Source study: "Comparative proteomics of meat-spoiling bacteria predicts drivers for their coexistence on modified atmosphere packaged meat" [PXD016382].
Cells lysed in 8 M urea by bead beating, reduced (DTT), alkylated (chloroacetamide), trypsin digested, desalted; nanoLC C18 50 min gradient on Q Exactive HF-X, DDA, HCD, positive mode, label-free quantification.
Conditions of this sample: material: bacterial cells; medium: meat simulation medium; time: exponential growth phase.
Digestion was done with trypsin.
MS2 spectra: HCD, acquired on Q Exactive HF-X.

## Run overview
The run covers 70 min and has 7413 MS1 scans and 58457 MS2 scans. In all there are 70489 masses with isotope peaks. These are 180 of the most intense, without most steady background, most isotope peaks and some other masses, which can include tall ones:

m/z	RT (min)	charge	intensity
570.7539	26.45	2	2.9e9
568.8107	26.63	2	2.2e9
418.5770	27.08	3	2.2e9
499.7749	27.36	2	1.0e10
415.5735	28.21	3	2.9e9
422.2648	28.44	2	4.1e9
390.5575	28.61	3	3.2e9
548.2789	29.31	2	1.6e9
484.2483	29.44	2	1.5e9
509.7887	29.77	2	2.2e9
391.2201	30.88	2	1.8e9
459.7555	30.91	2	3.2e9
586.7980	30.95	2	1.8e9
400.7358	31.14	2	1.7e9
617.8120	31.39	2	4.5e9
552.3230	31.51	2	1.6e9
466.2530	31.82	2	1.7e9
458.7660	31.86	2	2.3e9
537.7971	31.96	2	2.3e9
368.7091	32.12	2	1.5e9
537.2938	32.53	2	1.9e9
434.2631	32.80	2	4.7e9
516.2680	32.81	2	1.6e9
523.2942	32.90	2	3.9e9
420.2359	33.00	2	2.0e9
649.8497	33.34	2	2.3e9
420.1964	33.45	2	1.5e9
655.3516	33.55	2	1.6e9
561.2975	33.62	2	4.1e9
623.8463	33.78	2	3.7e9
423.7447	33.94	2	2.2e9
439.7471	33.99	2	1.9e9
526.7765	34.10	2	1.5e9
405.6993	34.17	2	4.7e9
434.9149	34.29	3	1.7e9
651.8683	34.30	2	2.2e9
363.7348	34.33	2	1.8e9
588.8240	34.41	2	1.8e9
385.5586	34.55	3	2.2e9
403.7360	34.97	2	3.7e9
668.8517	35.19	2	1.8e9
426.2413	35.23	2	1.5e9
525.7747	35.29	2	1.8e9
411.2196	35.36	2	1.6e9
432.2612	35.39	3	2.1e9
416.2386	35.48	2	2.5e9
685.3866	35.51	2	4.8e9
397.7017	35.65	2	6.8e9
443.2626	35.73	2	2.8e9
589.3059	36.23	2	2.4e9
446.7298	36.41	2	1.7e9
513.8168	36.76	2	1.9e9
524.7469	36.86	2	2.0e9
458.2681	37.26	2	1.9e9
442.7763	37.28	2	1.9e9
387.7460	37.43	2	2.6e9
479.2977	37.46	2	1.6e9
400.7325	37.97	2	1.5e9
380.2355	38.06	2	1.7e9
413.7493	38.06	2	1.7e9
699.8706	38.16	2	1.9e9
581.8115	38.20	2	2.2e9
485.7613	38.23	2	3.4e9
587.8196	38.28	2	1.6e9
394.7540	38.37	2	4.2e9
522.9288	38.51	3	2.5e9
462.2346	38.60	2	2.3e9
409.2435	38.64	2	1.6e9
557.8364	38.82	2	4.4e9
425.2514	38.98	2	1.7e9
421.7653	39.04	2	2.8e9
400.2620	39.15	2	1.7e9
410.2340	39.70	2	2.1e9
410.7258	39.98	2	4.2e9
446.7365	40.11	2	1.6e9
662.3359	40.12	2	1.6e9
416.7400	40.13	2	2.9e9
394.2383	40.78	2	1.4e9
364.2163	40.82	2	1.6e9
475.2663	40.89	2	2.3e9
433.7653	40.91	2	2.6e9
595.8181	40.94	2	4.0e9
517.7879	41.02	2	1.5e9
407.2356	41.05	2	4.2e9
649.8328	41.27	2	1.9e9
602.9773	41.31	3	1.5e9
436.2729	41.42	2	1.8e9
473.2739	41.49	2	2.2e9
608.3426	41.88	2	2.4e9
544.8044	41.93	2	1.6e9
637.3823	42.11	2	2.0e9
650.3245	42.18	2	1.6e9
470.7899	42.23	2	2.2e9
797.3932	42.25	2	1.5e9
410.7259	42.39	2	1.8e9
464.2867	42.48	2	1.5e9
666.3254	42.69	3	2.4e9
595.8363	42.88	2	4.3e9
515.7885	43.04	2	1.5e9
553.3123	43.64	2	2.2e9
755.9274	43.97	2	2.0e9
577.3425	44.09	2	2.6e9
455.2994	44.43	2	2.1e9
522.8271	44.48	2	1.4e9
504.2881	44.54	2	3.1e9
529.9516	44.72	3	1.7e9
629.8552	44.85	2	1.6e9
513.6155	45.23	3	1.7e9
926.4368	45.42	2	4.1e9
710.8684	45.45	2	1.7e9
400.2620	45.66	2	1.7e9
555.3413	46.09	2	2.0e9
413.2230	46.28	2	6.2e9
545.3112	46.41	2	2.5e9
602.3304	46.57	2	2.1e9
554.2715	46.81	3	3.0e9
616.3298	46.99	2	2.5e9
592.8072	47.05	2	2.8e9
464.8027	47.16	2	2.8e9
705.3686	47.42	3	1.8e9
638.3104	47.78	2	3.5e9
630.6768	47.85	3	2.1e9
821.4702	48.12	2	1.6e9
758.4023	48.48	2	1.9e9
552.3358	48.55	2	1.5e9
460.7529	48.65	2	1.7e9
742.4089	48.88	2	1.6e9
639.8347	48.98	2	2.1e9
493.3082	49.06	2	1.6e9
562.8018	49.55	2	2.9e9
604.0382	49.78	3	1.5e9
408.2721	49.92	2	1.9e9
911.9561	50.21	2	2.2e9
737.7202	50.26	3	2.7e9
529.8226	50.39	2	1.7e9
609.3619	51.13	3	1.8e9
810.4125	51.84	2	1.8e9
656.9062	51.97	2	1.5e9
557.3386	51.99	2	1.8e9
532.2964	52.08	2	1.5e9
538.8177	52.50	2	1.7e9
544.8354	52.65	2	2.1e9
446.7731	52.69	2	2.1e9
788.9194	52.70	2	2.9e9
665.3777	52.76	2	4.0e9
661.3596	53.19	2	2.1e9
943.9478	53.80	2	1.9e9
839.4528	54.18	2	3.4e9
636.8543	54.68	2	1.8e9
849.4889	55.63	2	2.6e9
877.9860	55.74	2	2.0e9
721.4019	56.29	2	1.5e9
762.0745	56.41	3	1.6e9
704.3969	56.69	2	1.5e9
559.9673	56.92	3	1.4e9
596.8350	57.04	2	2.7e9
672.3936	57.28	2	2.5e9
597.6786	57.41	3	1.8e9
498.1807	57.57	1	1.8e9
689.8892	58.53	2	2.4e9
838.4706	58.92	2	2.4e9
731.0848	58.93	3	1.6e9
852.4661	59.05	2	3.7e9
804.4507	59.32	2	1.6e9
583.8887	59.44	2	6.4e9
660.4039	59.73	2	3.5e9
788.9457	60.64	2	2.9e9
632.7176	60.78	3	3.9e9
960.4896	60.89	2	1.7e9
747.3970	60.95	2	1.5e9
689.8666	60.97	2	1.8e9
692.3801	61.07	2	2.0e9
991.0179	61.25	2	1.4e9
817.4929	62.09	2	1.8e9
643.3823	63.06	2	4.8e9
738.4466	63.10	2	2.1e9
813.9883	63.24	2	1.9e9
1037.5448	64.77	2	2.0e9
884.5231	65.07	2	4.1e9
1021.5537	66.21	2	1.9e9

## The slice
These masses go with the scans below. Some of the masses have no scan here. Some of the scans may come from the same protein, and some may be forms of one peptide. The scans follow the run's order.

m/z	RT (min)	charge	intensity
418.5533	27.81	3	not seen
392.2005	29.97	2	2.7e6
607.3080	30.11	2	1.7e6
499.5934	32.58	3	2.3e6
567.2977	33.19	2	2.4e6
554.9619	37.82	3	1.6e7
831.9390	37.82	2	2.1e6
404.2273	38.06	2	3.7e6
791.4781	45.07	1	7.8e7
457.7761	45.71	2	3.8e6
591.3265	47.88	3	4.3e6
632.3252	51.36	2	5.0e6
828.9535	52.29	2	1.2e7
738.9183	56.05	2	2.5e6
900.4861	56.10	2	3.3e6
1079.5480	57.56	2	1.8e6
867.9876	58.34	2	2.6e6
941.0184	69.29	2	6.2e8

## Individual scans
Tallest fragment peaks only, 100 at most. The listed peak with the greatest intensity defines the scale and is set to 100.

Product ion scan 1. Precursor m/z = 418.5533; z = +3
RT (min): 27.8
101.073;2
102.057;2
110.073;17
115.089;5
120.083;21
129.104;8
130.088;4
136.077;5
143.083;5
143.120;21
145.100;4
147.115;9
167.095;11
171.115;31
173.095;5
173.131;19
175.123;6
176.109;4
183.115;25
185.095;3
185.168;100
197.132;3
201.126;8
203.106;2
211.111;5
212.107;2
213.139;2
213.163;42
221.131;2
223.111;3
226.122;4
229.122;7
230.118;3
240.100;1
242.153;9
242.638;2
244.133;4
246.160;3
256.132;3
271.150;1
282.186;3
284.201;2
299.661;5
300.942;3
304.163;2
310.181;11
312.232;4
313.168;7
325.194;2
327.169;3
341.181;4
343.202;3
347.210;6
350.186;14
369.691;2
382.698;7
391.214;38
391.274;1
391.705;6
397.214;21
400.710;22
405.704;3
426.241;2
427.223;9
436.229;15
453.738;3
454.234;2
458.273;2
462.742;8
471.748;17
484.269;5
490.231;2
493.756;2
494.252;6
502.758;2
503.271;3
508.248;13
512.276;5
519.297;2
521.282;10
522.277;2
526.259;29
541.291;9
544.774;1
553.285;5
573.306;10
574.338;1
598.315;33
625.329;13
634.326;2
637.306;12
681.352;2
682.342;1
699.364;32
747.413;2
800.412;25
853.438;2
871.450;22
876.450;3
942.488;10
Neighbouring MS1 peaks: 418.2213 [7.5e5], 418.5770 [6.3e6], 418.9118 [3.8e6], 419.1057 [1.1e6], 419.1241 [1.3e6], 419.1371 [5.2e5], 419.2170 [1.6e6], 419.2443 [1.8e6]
Matched peaks: imm Q = 101.073; imm E = 102.057; imm F = 120.083; y1 = 175.123; a2 = 221.131; y2 = 304.163; y8-H2O++ = 493.756; y8-NH3++ = 494.252; y8++ = 502.758; y4 = 519.297; y9-NH3++ = 544.774; y9++ = 553.285; y5 = 634.326; y6 = 747.413; y7 = 876.450
Best match: FTQELDKSER with an M+1 precursor [0.85]

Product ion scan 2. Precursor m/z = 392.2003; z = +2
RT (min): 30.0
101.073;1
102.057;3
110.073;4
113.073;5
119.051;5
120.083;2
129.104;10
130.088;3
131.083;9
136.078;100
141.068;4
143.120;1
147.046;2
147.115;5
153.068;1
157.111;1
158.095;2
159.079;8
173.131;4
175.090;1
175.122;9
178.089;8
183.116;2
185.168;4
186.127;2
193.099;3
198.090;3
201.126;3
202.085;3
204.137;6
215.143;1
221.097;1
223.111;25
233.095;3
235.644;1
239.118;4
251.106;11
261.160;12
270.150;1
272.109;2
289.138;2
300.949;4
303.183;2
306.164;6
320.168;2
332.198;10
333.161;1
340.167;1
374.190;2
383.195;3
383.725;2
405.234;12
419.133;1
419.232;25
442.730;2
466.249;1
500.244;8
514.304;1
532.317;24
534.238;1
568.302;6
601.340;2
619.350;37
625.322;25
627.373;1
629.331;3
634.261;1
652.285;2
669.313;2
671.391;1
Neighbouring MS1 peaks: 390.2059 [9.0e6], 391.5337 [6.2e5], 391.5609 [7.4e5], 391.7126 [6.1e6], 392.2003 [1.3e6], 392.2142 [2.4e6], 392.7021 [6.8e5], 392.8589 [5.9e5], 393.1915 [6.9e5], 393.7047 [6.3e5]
Matched peaks: a2 = 131.083; imm Y = 136.078; b2-H2O = 141.068; y1-H2O = 157.111; y1-NH3 = 158.095; b2 = 159.079; y1 = 175.122; internal GY-CO = 193.099; b3-H2O = 198.090; internal GY = 221.097; y2-NH3 = 289.138; y2 = 306.164; internal GYV = 320.168; prec-H2O++ = 383.195; y3 = 405.234; y4 = 568.302; y5 = 625.322
Best match: GTGYVMR [0.99]
Another precursor seems to contribute: YSLSAGGK/2 at m/z 391.71, with y1 = 147.115; y2 = 204.137; b2 = 251.106; y3 = 261.160; y4 = 332.198; y5 = 419.232; y6 = 532.317; y7 = 619.350

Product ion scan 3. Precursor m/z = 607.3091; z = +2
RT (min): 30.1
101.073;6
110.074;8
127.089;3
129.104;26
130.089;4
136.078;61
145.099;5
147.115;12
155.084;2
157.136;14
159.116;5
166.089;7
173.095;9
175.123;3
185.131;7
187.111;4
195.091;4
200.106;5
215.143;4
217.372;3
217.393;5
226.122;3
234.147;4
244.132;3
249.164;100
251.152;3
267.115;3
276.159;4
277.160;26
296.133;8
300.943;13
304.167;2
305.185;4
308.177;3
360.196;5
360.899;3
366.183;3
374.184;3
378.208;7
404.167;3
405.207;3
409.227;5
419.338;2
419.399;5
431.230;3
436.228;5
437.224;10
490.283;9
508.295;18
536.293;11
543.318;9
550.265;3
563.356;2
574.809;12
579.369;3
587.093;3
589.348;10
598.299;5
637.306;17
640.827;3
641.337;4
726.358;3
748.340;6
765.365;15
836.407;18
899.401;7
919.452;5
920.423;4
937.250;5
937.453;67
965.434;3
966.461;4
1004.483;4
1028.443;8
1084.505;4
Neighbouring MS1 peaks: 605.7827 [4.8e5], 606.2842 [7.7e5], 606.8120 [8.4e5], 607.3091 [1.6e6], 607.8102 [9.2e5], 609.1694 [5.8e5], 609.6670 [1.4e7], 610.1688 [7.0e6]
Matched peaks: imm Q = 101.073; y1-H2O = 129.104; y1-NH3 = 130.089; imm Y = 136.078; internal TA-CO = 145.099; y1 = 147.115; internal TA-H2O = 155.084; internal TA = 173.095; internal AQ = 200.106; internal IT = 215.143; y2 = 234.147; a2 = 249.164; b2 = 277.160; y3 = 305.185; b3-H2O = 360.196; y7-H2O++ = 374.184; b3 = 378.208; internal SNMA = 404.167; b4-H2O = 431.230; y4 = 436.228; prec-H2O++ = 598.299; y6 = 637.306; y7-NH3 = 748.340; y7 = 765.365; y8 = 836.407; y9-H2O = 919.452; y9-NH3 = 920.423; y9 = 937.453
Best match: YITAQSNMASK [0.99]

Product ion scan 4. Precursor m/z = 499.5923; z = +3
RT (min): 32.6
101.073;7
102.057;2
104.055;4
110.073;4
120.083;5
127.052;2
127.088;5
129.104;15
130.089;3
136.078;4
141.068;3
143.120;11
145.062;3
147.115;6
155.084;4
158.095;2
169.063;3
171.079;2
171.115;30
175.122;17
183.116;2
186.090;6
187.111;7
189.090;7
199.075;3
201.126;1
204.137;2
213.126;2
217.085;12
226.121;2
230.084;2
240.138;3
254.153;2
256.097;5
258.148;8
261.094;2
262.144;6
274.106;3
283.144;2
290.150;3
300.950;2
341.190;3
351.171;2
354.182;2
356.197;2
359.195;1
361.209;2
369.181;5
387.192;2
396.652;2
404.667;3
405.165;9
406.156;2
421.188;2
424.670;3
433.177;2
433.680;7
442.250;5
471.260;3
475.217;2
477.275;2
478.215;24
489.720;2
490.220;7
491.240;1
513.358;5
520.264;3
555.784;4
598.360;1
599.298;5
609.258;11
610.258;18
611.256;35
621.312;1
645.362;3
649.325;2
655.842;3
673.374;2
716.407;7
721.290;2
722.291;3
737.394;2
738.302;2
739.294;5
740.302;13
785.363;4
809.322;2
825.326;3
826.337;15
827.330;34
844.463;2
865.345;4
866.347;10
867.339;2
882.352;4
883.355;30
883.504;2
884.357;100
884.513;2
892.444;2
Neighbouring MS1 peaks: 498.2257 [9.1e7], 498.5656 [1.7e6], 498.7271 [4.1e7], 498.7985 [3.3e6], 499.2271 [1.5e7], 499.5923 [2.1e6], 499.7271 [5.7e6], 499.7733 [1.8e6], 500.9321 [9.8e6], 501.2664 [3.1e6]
Matched peaks: imm Q = 101.073; imm E = 102.057; imm F = 120.083; y1-H2O = 129.104; y1-NH3 = 130.089; y1 = 147.115; a2 = 158.095; b2-NH3 = 169.063; b2 = 186.090; b4-NH3 = 369.181; y9++ = 520.264; y10++ = 555.784; y11++ = 599.298; y6 = 649.325; y12++ = 655.842; y8 = 892.444
Best match: ANLSAFDKGEQSTK with an M+1 precursor [0.90]

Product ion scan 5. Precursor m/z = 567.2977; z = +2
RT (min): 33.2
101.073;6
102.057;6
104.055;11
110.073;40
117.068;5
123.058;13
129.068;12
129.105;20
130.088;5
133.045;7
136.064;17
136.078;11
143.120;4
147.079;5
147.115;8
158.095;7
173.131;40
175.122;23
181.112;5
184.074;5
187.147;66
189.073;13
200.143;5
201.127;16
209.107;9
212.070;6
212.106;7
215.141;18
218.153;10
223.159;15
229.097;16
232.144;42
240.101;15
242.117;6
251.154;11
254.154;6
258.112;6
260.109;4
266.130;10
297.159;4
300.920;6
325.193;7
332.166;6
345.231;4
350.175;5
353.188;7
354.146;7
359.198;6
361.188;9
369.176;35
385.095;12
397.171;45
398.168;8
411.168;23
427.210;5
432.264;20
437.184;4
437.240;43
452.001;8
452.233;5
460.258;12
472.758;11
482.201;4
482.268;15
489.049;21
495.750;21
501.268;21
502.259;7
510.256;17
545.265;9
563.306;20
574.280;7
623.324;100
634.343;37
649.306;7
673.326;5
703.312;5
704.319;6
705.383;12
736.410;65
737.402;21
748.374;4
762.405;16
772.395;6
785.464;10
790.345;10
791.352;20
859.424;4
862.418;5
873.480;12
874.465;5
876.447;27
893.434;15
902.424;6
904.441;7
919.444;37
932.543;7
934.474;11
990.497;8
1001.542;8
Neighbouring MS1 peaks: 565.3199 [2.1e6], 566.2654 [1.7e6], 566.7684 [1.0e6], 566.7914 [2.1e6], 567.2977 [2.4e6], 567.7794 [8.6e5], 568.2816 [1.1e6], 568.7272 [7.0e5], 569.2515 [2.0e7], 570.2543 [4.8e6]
Matched peaks: imm E = 102.057; imm M = 104.055; imm H = 110.073; imm Y = 136.078; y1-NH3 = 158.095; y1 = 175.122; b2 = 189.073; y2 = 232.144; b3 = 260.109; internal GAH = 266.130; y3 = 361.188; a4 = 369.176; b4 = 397.171; y7++ = 437.240; y4 = 460.258; y8++ = 472.758; y9++ = 501.268; b5 = 510.256; y5 = 623.324; b6 = 673.326; y6 = 736.410; b7 = 772.395
Best match: MGAHIYVEGR with an M+1 precursor [0.90]
Another precursor seems to contribute: EQNGAAMSLGR/2 at m/z 567.28, with b2 = 258.112; y3 = 345.231; y4 = 432.264; y5 = 563.306; y6 = 634.343; y7 = 705.383; y8 = 762.405; y9 = 876.447

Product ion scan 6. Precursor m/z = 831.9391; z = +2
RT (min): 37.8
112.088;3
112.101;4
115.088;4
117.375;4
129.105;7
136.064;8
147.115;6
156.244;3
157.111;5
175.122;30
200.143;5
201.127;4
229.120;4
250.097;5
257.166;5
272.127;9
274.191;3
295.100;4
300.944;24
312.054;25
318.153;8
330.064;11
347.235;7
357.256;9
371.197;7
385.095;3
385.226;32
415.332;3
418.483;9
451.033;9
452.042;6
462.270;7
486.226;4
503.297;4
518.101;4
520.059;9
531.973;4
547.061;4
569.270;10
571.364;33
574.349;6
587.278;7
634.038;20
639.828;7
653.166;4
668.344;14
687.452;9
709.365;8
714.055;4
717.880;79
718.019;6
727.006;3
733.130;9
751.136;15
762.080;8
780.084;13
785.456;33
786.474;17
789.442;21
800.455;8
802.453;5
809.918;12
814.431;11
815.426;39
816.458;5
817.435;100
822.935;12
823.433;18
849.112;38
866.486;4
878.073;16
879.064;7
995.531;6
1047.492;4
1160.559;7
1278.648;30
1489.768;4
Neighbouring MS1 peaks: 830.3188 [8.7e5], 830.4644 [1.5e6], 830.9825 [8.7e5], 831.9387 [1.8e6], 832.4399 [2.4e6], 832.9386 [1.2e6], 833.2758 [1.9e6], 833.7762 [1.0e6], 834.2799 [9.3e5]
Matched peaks: imm R-NH3 = 112.088; y1-H2O = 157.111; y1 = 175.122; a2 = 201.127; b2 = 229.120; y2-NH3 = 257.166; y2 = 274.191; b3 = 385.226; y4 = 503.297; y11++ = 639.828; b6 = 668.344; y12-NH3++ = 709.365; y12++ = 717.880; prec-H2O++ = 822.935; prec-NH3++ = 823.433; y7 = 866.486; y8 = 995.531; b9 = 1047.492; y11 = 1278.648
Best match: IDRPGEESYIQTVR [0.99]

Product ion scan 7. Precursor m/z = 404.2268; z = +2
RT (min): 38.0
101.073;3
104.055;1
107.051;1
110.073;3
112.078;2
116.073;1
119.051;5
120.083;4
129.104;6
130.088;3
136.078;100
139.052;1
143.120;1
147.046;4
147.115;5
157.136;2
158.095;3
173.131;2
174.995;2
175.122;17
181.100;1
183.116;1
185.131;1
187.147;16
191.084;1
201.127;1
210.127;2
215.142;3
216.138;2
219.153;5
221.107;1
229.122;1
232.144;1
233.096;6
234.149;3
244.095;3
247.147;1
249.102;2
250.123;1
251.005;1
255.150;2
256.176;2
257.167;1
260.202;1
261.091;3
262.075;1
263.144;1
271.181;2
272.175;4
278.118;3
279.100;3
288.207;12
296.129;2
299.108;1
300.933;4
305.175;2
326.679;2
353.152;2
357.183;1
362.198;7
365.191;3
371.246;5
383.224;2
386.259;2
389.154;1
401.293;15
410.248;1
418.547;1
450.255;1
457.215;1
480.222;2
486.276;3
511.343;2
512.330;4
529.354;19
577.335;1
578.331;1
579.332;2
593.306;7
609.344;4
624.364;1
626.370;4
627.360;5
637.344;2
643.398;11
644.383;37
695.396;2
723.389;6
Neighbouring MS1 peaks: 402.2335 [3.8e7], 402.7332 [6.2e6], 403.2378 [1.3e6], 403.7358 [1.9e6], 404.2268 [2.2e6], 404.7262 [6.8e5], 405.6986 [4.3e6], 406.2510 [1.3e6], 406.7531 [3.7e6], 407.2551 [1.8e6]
Matched peaks: imm M = 104.055; y1-H2O = 129.104; y1-NH3 = 130.088; y1 = 147.115; a2 = 187.147; b2 = 215.142; y2-H2O = 216.138; y2 = 234.149; y3 = 365.191; y4 = 480.222; y5 = 593.306
Best match: TIIDMSK [0.50]

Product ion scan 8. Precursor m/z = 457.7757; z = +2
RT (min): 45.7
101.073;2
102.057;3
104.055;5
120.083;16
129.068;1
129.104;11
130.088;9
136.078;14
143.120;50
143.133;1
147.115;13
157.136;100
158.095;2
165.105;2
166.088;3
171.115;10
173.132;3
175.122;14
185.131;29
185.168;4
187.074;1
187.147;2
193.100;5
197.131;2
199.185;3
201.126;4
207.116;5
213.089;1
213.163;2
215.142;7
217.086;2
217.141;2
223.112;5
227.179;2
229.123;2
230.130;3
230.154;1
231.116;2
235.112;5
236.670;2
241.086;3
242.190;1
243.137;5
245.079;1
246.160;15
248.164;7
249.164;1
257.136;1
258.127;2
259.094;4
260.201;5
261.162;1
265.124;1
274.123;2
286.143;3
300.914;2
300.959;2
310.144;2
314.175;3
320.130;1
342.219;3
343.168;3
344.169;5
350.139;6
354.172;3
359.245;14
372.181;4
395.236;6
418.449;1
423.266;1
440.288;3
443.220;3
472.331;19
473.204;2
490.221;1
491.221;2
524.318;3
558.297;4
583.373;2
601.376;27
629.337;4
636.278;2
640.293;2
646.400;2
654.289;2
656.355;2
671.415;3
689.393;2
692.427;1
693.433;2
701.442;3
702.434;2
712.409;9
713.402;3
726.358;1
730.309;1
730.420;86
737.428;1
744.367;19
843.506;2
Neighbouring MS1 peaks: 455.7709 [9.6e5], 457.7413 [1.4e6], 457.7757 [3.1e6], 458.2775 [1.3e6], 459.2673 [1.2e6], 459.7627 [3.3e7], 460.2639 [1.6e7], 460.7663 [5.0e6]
Matched peaks: imm E = 102.057; a2 = 157.136; y1-NH3 = 158.095; y1 = 175.122; b2 = 185.131; internal LL-CO = 199.185; internal IE-CO = 215.142; internal LL = 227.179; y4++ = 236.670; internal EE-H2O = 241.086; internal IE = 243.137; y2 = 246.160; internal EE = 259.094; b3 = 314.175; y3-NH3 = 342.219; internal IEE-H2O = 354.172; y3 = 359.245; internal IEE = 372.181; b4 = 443.220; y4 = 472.331; y5 = 601.376; y6-H2O = 712.409; y6 = 730.420; y7 = 843.506
Best match: AIEELLAR [0.99]

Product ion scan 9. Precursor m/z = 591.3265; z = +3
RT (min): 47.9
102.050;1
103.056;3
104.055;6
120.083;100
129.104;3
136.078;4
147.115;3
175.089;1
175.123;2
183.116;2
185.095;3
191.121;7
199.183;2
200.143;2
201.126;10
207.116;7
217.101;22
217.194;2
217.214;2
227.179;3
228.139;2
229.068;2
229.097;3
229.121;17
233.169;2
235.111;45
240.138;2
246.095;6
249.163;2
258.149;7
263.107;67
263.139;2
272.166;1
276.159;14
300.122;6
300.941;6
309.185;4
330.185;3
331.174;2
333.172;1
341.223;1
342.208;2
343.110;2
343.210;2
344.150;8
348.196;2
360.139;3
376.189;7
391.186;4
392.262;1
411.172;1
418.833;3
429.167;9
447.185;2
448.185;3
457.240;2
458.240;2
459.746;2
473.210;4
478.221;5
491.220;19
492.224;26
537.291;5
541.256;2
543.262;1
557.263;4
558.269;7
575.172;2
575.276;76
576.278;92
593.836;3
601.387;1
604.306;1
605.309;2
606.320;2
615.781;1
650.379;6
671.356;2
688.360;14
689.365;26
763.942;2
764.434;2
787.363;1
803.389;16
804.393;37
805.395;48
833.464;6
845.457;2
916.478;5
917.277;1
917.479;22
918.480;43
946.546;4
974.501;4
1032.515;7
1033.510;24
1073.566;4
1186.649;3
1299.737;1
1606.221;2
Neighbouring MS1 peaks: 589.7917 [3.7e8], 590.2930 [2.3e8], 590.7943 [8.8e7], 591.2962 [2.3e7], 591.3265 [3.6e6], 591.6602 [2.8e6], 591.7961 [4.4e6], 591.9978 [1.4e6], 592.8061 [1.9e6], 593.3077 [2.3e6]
Matched peaks: imm M = 104.055; y1 = 175.123; b2-NH3 = 229.068; b2 = 246.095; b3-NH3 = 343.110; b3 = 360.139; y9++ = 537.291; y10++ = 593.836; y5 = 601.387; y11++ = 650.379; y13++ = 763.942; y7 = 845.457; y8 = 974.501; y9 = 1073.566; y10 = 1186.649; y11 = 1299.737
Best match: MNNILLVEDEKNLAR [0.90]
Another precursor seems to contribute: FDIDIPSDEK/2 at m/z 589.79, with y1 = 147.115; b2 = 263.107; y2 = 276.159; b3 = 376.189; y3 = 391.186; y4 = 478.221; b4 = 491.220; y5 = 575.276; b5 = 604.306; y6 = 688.360; y7 = 803.389; y8 = 916.478

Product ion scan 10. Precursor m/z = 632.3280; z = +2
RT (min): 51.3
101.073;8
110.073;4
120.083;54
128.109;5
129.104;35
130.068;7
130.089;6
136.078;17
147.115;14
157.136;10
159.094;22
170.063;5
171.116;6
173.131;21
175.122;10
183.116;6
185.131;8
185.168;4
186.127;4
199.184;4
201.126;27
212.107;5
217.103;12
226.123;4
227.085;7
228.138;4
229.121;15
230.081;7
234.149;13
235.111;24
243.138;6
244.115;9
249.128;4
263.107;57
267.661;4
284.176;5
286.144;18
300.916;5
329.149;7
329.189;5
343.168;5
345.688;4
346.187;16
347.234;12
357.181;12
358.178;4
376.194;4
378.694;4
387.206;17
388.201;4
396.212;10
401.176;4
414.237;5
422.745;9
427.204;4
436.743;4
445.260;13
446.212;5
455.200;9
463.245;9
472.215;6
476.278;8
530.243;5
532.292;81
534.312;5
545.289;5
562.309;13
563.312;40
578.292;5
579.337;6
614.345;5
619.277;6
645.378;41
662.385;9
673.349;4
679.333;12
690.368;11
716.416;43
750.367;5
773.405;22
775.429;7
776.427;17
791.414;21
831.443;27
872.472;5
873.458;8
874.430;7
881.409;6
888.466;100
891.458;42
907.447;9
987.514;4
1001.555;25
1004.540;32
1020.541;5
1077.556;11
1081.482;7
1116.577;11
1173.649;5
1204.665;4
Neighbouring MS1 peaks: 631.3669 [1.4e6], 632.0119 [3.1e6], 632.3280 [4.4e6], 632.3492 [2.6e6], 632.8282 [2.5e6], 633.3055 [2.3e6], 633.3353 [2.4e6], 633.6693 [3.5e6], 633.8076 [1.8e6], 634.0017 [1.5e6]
Matched peaks: y1-H2O = 129.104; y1-NH3 = 130.089; y1 = 147.115; imm W = 159.094; b2 = 244.115; y7-NH3++ = 388.201; y4 = 463.245; b4 = 472.215; y5 = 578.292; y6 = 679.333; y8 = 907.447; y9 = 1020.541; y10 = 1077.556
Best match: WGLDLTDTTNK [0.90]
Another precursor seems to contribute: KYGNVQTVIDNVSELSK/3 at m/z 632.01, with y2 = 234.149; y3 = 347.234; y4 = 476.278; b5 = 562.309; y5 = 563.312; y6 = 662.385; b6 = 690.368; y7 = 776.427; b7 = 791.414; y8 = 891.458; y9 = 1004.540

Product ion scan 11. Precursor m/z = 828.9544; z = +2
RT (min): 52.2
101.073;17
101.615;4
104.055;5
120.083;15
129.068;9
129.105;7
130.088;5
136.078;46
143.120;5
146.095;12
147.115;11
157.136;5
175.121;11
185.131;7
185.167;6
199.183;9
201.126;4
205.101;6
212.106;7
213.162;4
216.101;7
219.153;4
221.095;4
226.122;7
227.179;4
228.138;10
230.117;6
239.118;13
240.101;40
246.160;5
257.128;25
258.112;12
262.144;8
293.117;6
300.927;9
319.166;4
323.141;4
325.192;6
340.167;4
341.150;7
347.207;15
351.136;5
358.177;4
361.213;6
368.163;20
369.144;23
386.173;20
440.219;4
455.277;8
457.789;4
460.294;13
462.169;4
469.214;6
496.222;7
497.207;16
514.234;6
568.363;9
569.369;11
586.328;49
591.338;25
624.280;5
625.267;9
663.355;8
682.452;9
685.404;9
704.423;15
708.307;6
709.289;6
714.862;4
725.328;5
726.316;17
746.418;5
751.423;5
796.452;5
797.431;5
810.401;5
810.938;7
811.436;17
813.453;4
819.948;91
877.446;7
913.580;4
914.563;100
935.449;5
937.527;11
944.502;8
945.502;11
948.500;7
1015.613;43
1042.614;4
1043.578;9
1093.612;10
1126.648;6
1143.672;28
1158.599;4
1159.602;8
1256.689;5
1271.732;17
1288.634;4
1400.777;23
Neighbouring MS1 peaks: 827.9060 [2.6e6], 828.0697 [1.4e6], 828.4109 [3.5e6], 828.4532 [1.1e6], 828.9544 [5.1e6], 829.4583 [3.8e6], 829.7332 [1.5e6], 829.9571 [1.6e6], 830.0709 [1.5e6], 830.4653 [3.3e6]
Matched peaks: a1 = 101.073; imm M = 104.055; y1 = 175.121; internal II-CO = 199.183; internal QT-H2O = 212.106; internal II = 227.179; internal QT = 230.117; b2-H2O = 239.118; b2-NH3 = 240.101; y2 = 246.160; b2 = 257.128; internal QE = 258.112; y3 = 347.207; a3 = 358.177; b3-H2O = 368.163; b3-NH3 = 369.144; b3 = 386.173; internal PIIM = 455.277; y8++ = 457.789; y4 = 460.294; b4-H2O = 496.222; b4-NH3 = 497.207; b4 = 514.234; internal PIIML = 568.363; y5 = 591.338; b5-H2O = 624.280; b5-NH3 = 625.267; y6 = 704.423; b6-H2O = 725.328; b6-NH3 = 726.316; prec-H2O++ = 819.948; y8 = 914.563; y9 = 1015.613; y10-NH3 = 1126.648; y10 = 1143.672; y11 = 1271.732; y12 = 1400.777
Best match: QQEQQTPIIMLTAR [0.99]

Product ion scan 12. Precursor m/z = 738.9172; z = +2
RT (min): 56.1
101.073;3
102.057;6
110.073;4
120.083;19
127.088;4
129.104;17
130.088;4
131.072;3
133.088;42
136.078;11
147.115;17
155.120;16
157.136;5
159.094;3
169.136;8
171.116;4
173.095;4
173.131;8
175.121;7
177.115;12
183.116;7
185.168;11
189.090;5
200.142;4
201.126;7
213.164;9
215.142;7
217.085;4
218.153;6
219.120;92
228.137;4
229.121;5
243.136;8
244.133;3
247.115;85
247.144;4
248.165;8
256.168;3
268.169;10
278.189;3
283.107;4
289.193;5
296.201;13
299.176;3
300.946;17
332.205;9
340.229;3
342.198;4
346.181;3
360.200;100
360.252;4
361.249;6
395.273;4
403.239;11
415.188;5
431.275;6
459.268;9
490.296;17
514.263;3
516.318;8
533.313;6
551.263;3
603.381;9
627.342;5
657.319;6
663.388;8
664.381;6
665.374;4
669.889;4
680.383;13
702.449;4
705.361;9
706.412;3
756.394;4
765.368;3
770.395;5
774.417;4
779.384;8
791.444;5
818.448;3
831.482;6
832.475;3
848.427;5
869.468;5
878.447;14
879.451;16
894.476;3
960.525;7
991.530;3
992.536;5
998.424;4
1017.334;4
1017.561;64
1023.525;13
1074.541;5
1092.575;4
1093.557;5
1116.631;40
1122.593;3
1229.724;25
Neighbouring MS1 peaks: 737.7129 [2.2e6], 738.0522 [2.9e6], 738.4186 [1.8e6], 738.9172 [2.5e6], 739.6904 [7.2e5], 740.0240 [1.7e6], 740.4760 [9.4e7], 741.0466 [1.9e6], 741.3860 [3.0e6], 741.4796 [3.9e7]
Matched peaks: imm E = 102.057; y1-H2O = 129.104; y1-NH3 = 130.088; y1 = 147.115; b2-CH4SO = 183.116; internal VL-CO = 185.168; internal EV-CO = 201.126; internal VL = 213.164; internal LT = 215.142; a2 = 219.120; internal EV = 229.121; internal IE = 243.136; b2 = 247.115; y2 = 248.165; b3-CH4SO = 296.201; a3 = 332.205; b3 = 360.200; y3 = 361.249; b4-CH4SO = 395.273; internal VGEE = 415.188; a4 = 431.275; b4 = 459.268; y4 = 490.296; y5 = 603.381; y6 = 702.449; prec-CH4SO++ = 706.412; y9 = 1017.561; y10 = 1116.631; y11 = 1229.724
Best match: M[+15.9949]VLVGEEVIELTK with an M+1 precursor [0.99]

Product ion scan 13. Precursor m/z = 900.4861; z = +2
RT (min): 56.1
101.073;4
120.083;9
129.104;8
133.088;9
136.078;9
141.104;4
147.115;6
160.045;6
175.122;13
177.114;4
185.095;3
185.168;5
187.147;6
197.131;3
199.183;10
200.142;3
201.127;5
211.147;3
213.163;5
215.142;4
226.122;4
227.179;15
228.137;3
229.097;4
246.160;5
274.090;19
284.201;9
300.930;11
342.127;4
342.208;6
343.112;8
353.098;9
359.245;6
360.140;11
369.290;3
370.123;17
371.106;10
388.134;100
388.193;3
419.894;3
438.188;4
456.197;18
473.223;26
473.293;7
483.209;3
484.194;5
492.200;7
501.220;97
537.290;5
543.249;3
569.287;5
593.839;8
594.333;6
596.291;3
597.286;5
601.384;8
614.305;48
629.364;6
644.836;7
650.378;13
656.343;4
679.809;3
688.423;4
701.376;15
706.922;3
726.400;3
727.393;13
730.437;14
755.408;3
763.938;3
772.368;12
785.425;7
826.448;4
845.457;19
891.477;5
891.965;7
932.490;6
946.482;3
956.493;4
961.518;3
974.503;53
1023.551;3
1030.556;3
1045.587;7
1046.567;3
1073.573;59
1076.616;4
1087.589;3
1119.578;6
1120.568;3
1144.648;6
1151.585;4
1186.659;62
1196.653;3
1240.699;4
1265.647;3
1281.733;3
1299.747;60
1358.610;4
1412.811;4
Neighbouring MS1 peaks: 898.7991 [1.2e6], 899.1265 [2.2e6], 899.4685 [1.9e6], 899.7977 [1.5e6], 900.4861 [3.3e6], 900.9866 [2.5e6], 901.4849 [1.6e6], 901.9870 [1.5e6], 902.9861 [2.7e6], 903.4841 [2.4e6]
Relative to scan 9, the neutral mass is about 28.00 Da heavier. The peaks in common include that scan's y8, y9, y9++, y10, y10++, y11, y11++ and y13++. Shifted by that mass: scan 9's b2 to 274.090, b3 to 388.134.
Matched peaks: b1 = 160.045; y1 = 175.122; internal LV-CO = 185.168; internal IL-CO = 199.183; internal NI-CO = 200.142; internal LV = 213.163; internal IL = 227.179; internal NI = 228.137; internal NN = 229.097; y2 = 246.160; b2 = 274.090; internal LVE = 342.208; y3 = 359.245; a3 = 360.140; b3-H2O = 370.123; b3-NH3 = 371.106; b3 = 388.134; a4 = 473.223; y4 = 473.293; b4-H2O = 483.209; b4-NH3 = 484.194; b4 = 501.220; y9++ = 537.290; y10++ = 593.839; b5-H2O = 596.291; y5 = 601.384; b5 = 614.305; y11++ = 650.378; y12++ = 706.922; b6 = 727.393; y6 = 730.437; y13++ = 763.938; y7 = 845.457; prec-H2O++ = 891.477; prec-NH3++ = 891.965; y8-H2O = 956.493; y8 = 974.503; y9 = 1073.573; y10 = 1186.659; y11-H2O = 1281.733; y11 = 1299.747
Best match: [+27.9949]-MNNILLVEDEKNLAR [0.80]

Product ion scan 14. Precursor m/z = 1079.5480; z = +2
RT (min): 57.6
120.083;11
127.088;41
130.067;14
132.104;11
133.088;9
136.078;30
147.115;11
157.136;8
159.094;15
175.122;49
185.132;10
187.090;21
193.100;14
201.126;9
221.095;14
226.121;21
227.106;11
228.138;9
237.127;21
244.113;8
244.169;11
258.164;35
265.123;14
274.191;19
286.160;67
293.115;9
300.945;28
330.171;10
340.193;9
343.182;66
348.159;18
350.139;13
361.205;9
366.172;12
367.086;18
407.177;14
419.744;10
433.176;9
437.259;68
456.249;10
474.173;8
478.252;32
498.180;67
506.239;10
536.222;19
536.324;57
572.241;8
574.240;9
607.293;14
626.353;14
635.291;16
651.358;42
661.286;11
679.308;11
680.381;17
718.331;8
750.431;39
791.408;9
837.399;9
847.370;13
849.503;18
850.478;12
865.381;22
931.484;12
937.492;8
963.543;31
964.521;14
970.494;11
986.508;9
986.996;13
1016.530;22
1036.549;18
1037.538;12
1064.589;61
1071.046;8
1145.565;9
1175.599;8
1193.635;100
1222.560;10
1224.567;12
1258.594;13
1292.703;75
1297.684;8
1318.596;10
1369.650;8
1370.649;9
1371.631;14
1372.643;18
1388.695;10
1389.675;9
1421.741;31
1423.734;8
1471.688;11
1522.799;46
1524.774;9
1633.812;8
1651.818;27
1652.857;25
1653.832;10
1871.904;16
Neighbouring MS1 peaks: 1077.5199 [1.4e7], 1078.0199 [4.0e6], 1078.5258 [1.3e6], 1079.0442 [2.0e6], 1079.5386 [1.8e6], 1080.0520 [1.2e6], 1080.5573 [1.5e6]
Matched peaks: imm Y = 136.078; imm W = 159.094; y1 = 175.122; internal GY-CO = 193.100; internal GY = 221.095; internal WG = 244.113; a2 = 258.164; internal YE-CO = 265.123; y2 = 274.191; b2 = 286.160; internal YE = 293.115; internal TEV = 330.171; b3 = 343.182; internal GYE = 350.139; internal WGY = 407.177; y3 = 437.259; a4 = 478.252; b4 = 506.239; internal WGYE = 536.222; y4 = 536.324; a5 = 607.293; b5 = 635.291; y5 = 651.358; b6-H2O = 718.331; y6 = 750.431; b7-H2O = 847.370; y7 = 849.503; b7 = 865.381; y8 = 963.543; y9 = 1064.589; y10-H2O = 1175.599; y10 = 1193.635; y11 = 1292.703; b12-H2O = 1389.675; y12 = 1421.741; y13 = 1522.799; y14-H2O = 1633.812; y14 = 1651.818; y16 = 1871.904
Best match: VWGYETEVETNVVDVYVR with an M+1 precursor [0.99]

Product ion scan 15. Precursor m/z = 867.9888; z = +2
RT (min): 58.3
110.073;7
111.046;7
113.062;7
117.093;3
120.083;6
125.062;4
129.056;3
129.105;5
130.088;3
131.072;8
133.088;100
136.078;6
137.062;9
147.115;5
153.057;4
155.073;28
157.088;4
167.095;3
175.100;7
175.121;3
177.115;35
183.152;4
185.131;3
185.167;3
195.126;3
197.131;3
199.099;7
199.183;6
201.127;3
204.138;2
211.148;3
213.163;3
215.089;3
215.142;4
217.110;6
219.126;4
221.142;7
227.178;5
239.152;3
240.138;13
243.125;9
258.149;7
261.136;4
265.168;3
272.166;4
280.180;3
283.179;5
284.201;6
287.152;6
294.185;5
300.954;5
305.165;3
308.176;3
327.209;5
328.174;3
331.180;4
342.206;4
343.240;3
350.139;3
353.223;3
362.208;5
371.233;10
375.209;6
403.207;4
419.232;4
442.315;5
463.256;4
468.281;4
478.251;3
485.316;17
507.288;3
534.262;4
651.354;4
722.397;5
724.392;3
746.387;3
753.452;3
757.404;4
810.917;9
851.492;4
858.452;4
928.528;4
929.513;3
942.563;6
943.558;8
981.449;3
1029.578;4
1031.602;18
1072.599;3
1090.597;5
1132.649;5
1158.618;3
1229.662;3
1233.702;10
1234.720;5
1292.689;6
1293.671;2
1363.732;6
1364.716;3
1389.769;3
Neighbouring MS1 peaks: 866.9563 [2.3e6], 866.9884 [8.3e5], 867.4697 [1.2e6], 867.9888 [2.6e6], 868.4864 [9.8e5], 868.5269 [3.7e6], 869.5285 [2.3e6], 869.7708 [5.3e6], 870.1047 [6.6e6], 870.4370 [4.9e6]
Matched peaks: imm F = 120.083; y1-H2O = 129.105; y1-NH3 = 130.088; y1 = 147.115; b2-H2O = 215.089; b3-H2O = 328.174; a4 = 375.209; b4 = 403.207; y7 = 651.354; y8 = 722.397; y11 = 1031.602; y12 = 1132.649; y13 = 1233.702
Best match: MTLGVTTPIVAGFAGATK [0.90]

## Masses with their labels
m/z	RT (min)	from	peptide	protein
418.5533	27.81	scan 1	FTQELDKSER with an M+1 precursor	Phage tail tape measure protein (A0A291BW48)
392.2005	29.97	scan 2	GTGYVMR	ykoG
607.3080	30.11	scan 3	YITAQSNMASK	Phage tail tape measure protein (A0A291BW48)
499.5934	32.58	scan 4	ANLSAFDKGEQSTK with an M+1 precursor	Phage tail tape measure protein (A0A291BW48)
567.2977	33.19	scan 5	MGAHIYVEGR with an M+1 precursor	murAB
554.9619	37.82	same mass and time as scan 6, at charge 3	IDRPGEESYIQTVR	ykoG
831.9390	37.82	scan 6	IDRPGEESYIQTVR	ykoG
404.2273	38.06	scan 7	TIIDMSK (uncertain)	Phage tail tape measure protein (A0A291BW48), if the peptide is right
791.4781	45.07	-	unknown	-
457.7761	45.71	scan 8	AIEELLAR	ykoG
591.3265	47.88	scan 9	MNNILLVEDEKNLAR	ykoG
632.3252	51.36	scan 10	WGLDLTDTTNK	Phage tail tape measure protein (A0A291BW48)
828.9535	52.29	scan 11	QQEQQTPIIMLTAR	ykoG
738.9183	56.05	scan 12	M[+15.9949]VLVGEEVIELTK with an M+1 precursor	ykoG
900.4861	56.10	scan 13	[+27.9949]-MNNILLVEDEKNLAR (uncertain)	ykoG, if the peptide is right
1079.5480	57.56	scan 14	VWGYETEVETNVVDVYVR with an M+1 precursor	ykoG
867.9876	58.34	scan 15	MTLGVTTPIVAGFAGATK	Phage tail tape measure protein (A0A291BW48)
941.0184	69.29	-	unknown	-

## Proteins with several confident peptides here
- Scans 1, 3, 4, 10 and 15: 5 peptides of Phage tail tape measure protein (CNY62_02425, A0A291BW48). These scans cover residues 41-54, 221-238, 437-446, 953-963 and 1104-1114 of its 1854 residues. Scan 7 may belong here too.
- Scans 2, 6, 8, 9, 11, 12 and 14: 7 peptides of DNA-binding response regulator (ykoG, A0A1D2KQA7). These scans cover residues 1-15, 69-82, 105-112, 145-157, 183-200 and 206-226 of its 227 residues. Scan 13 may belong here too.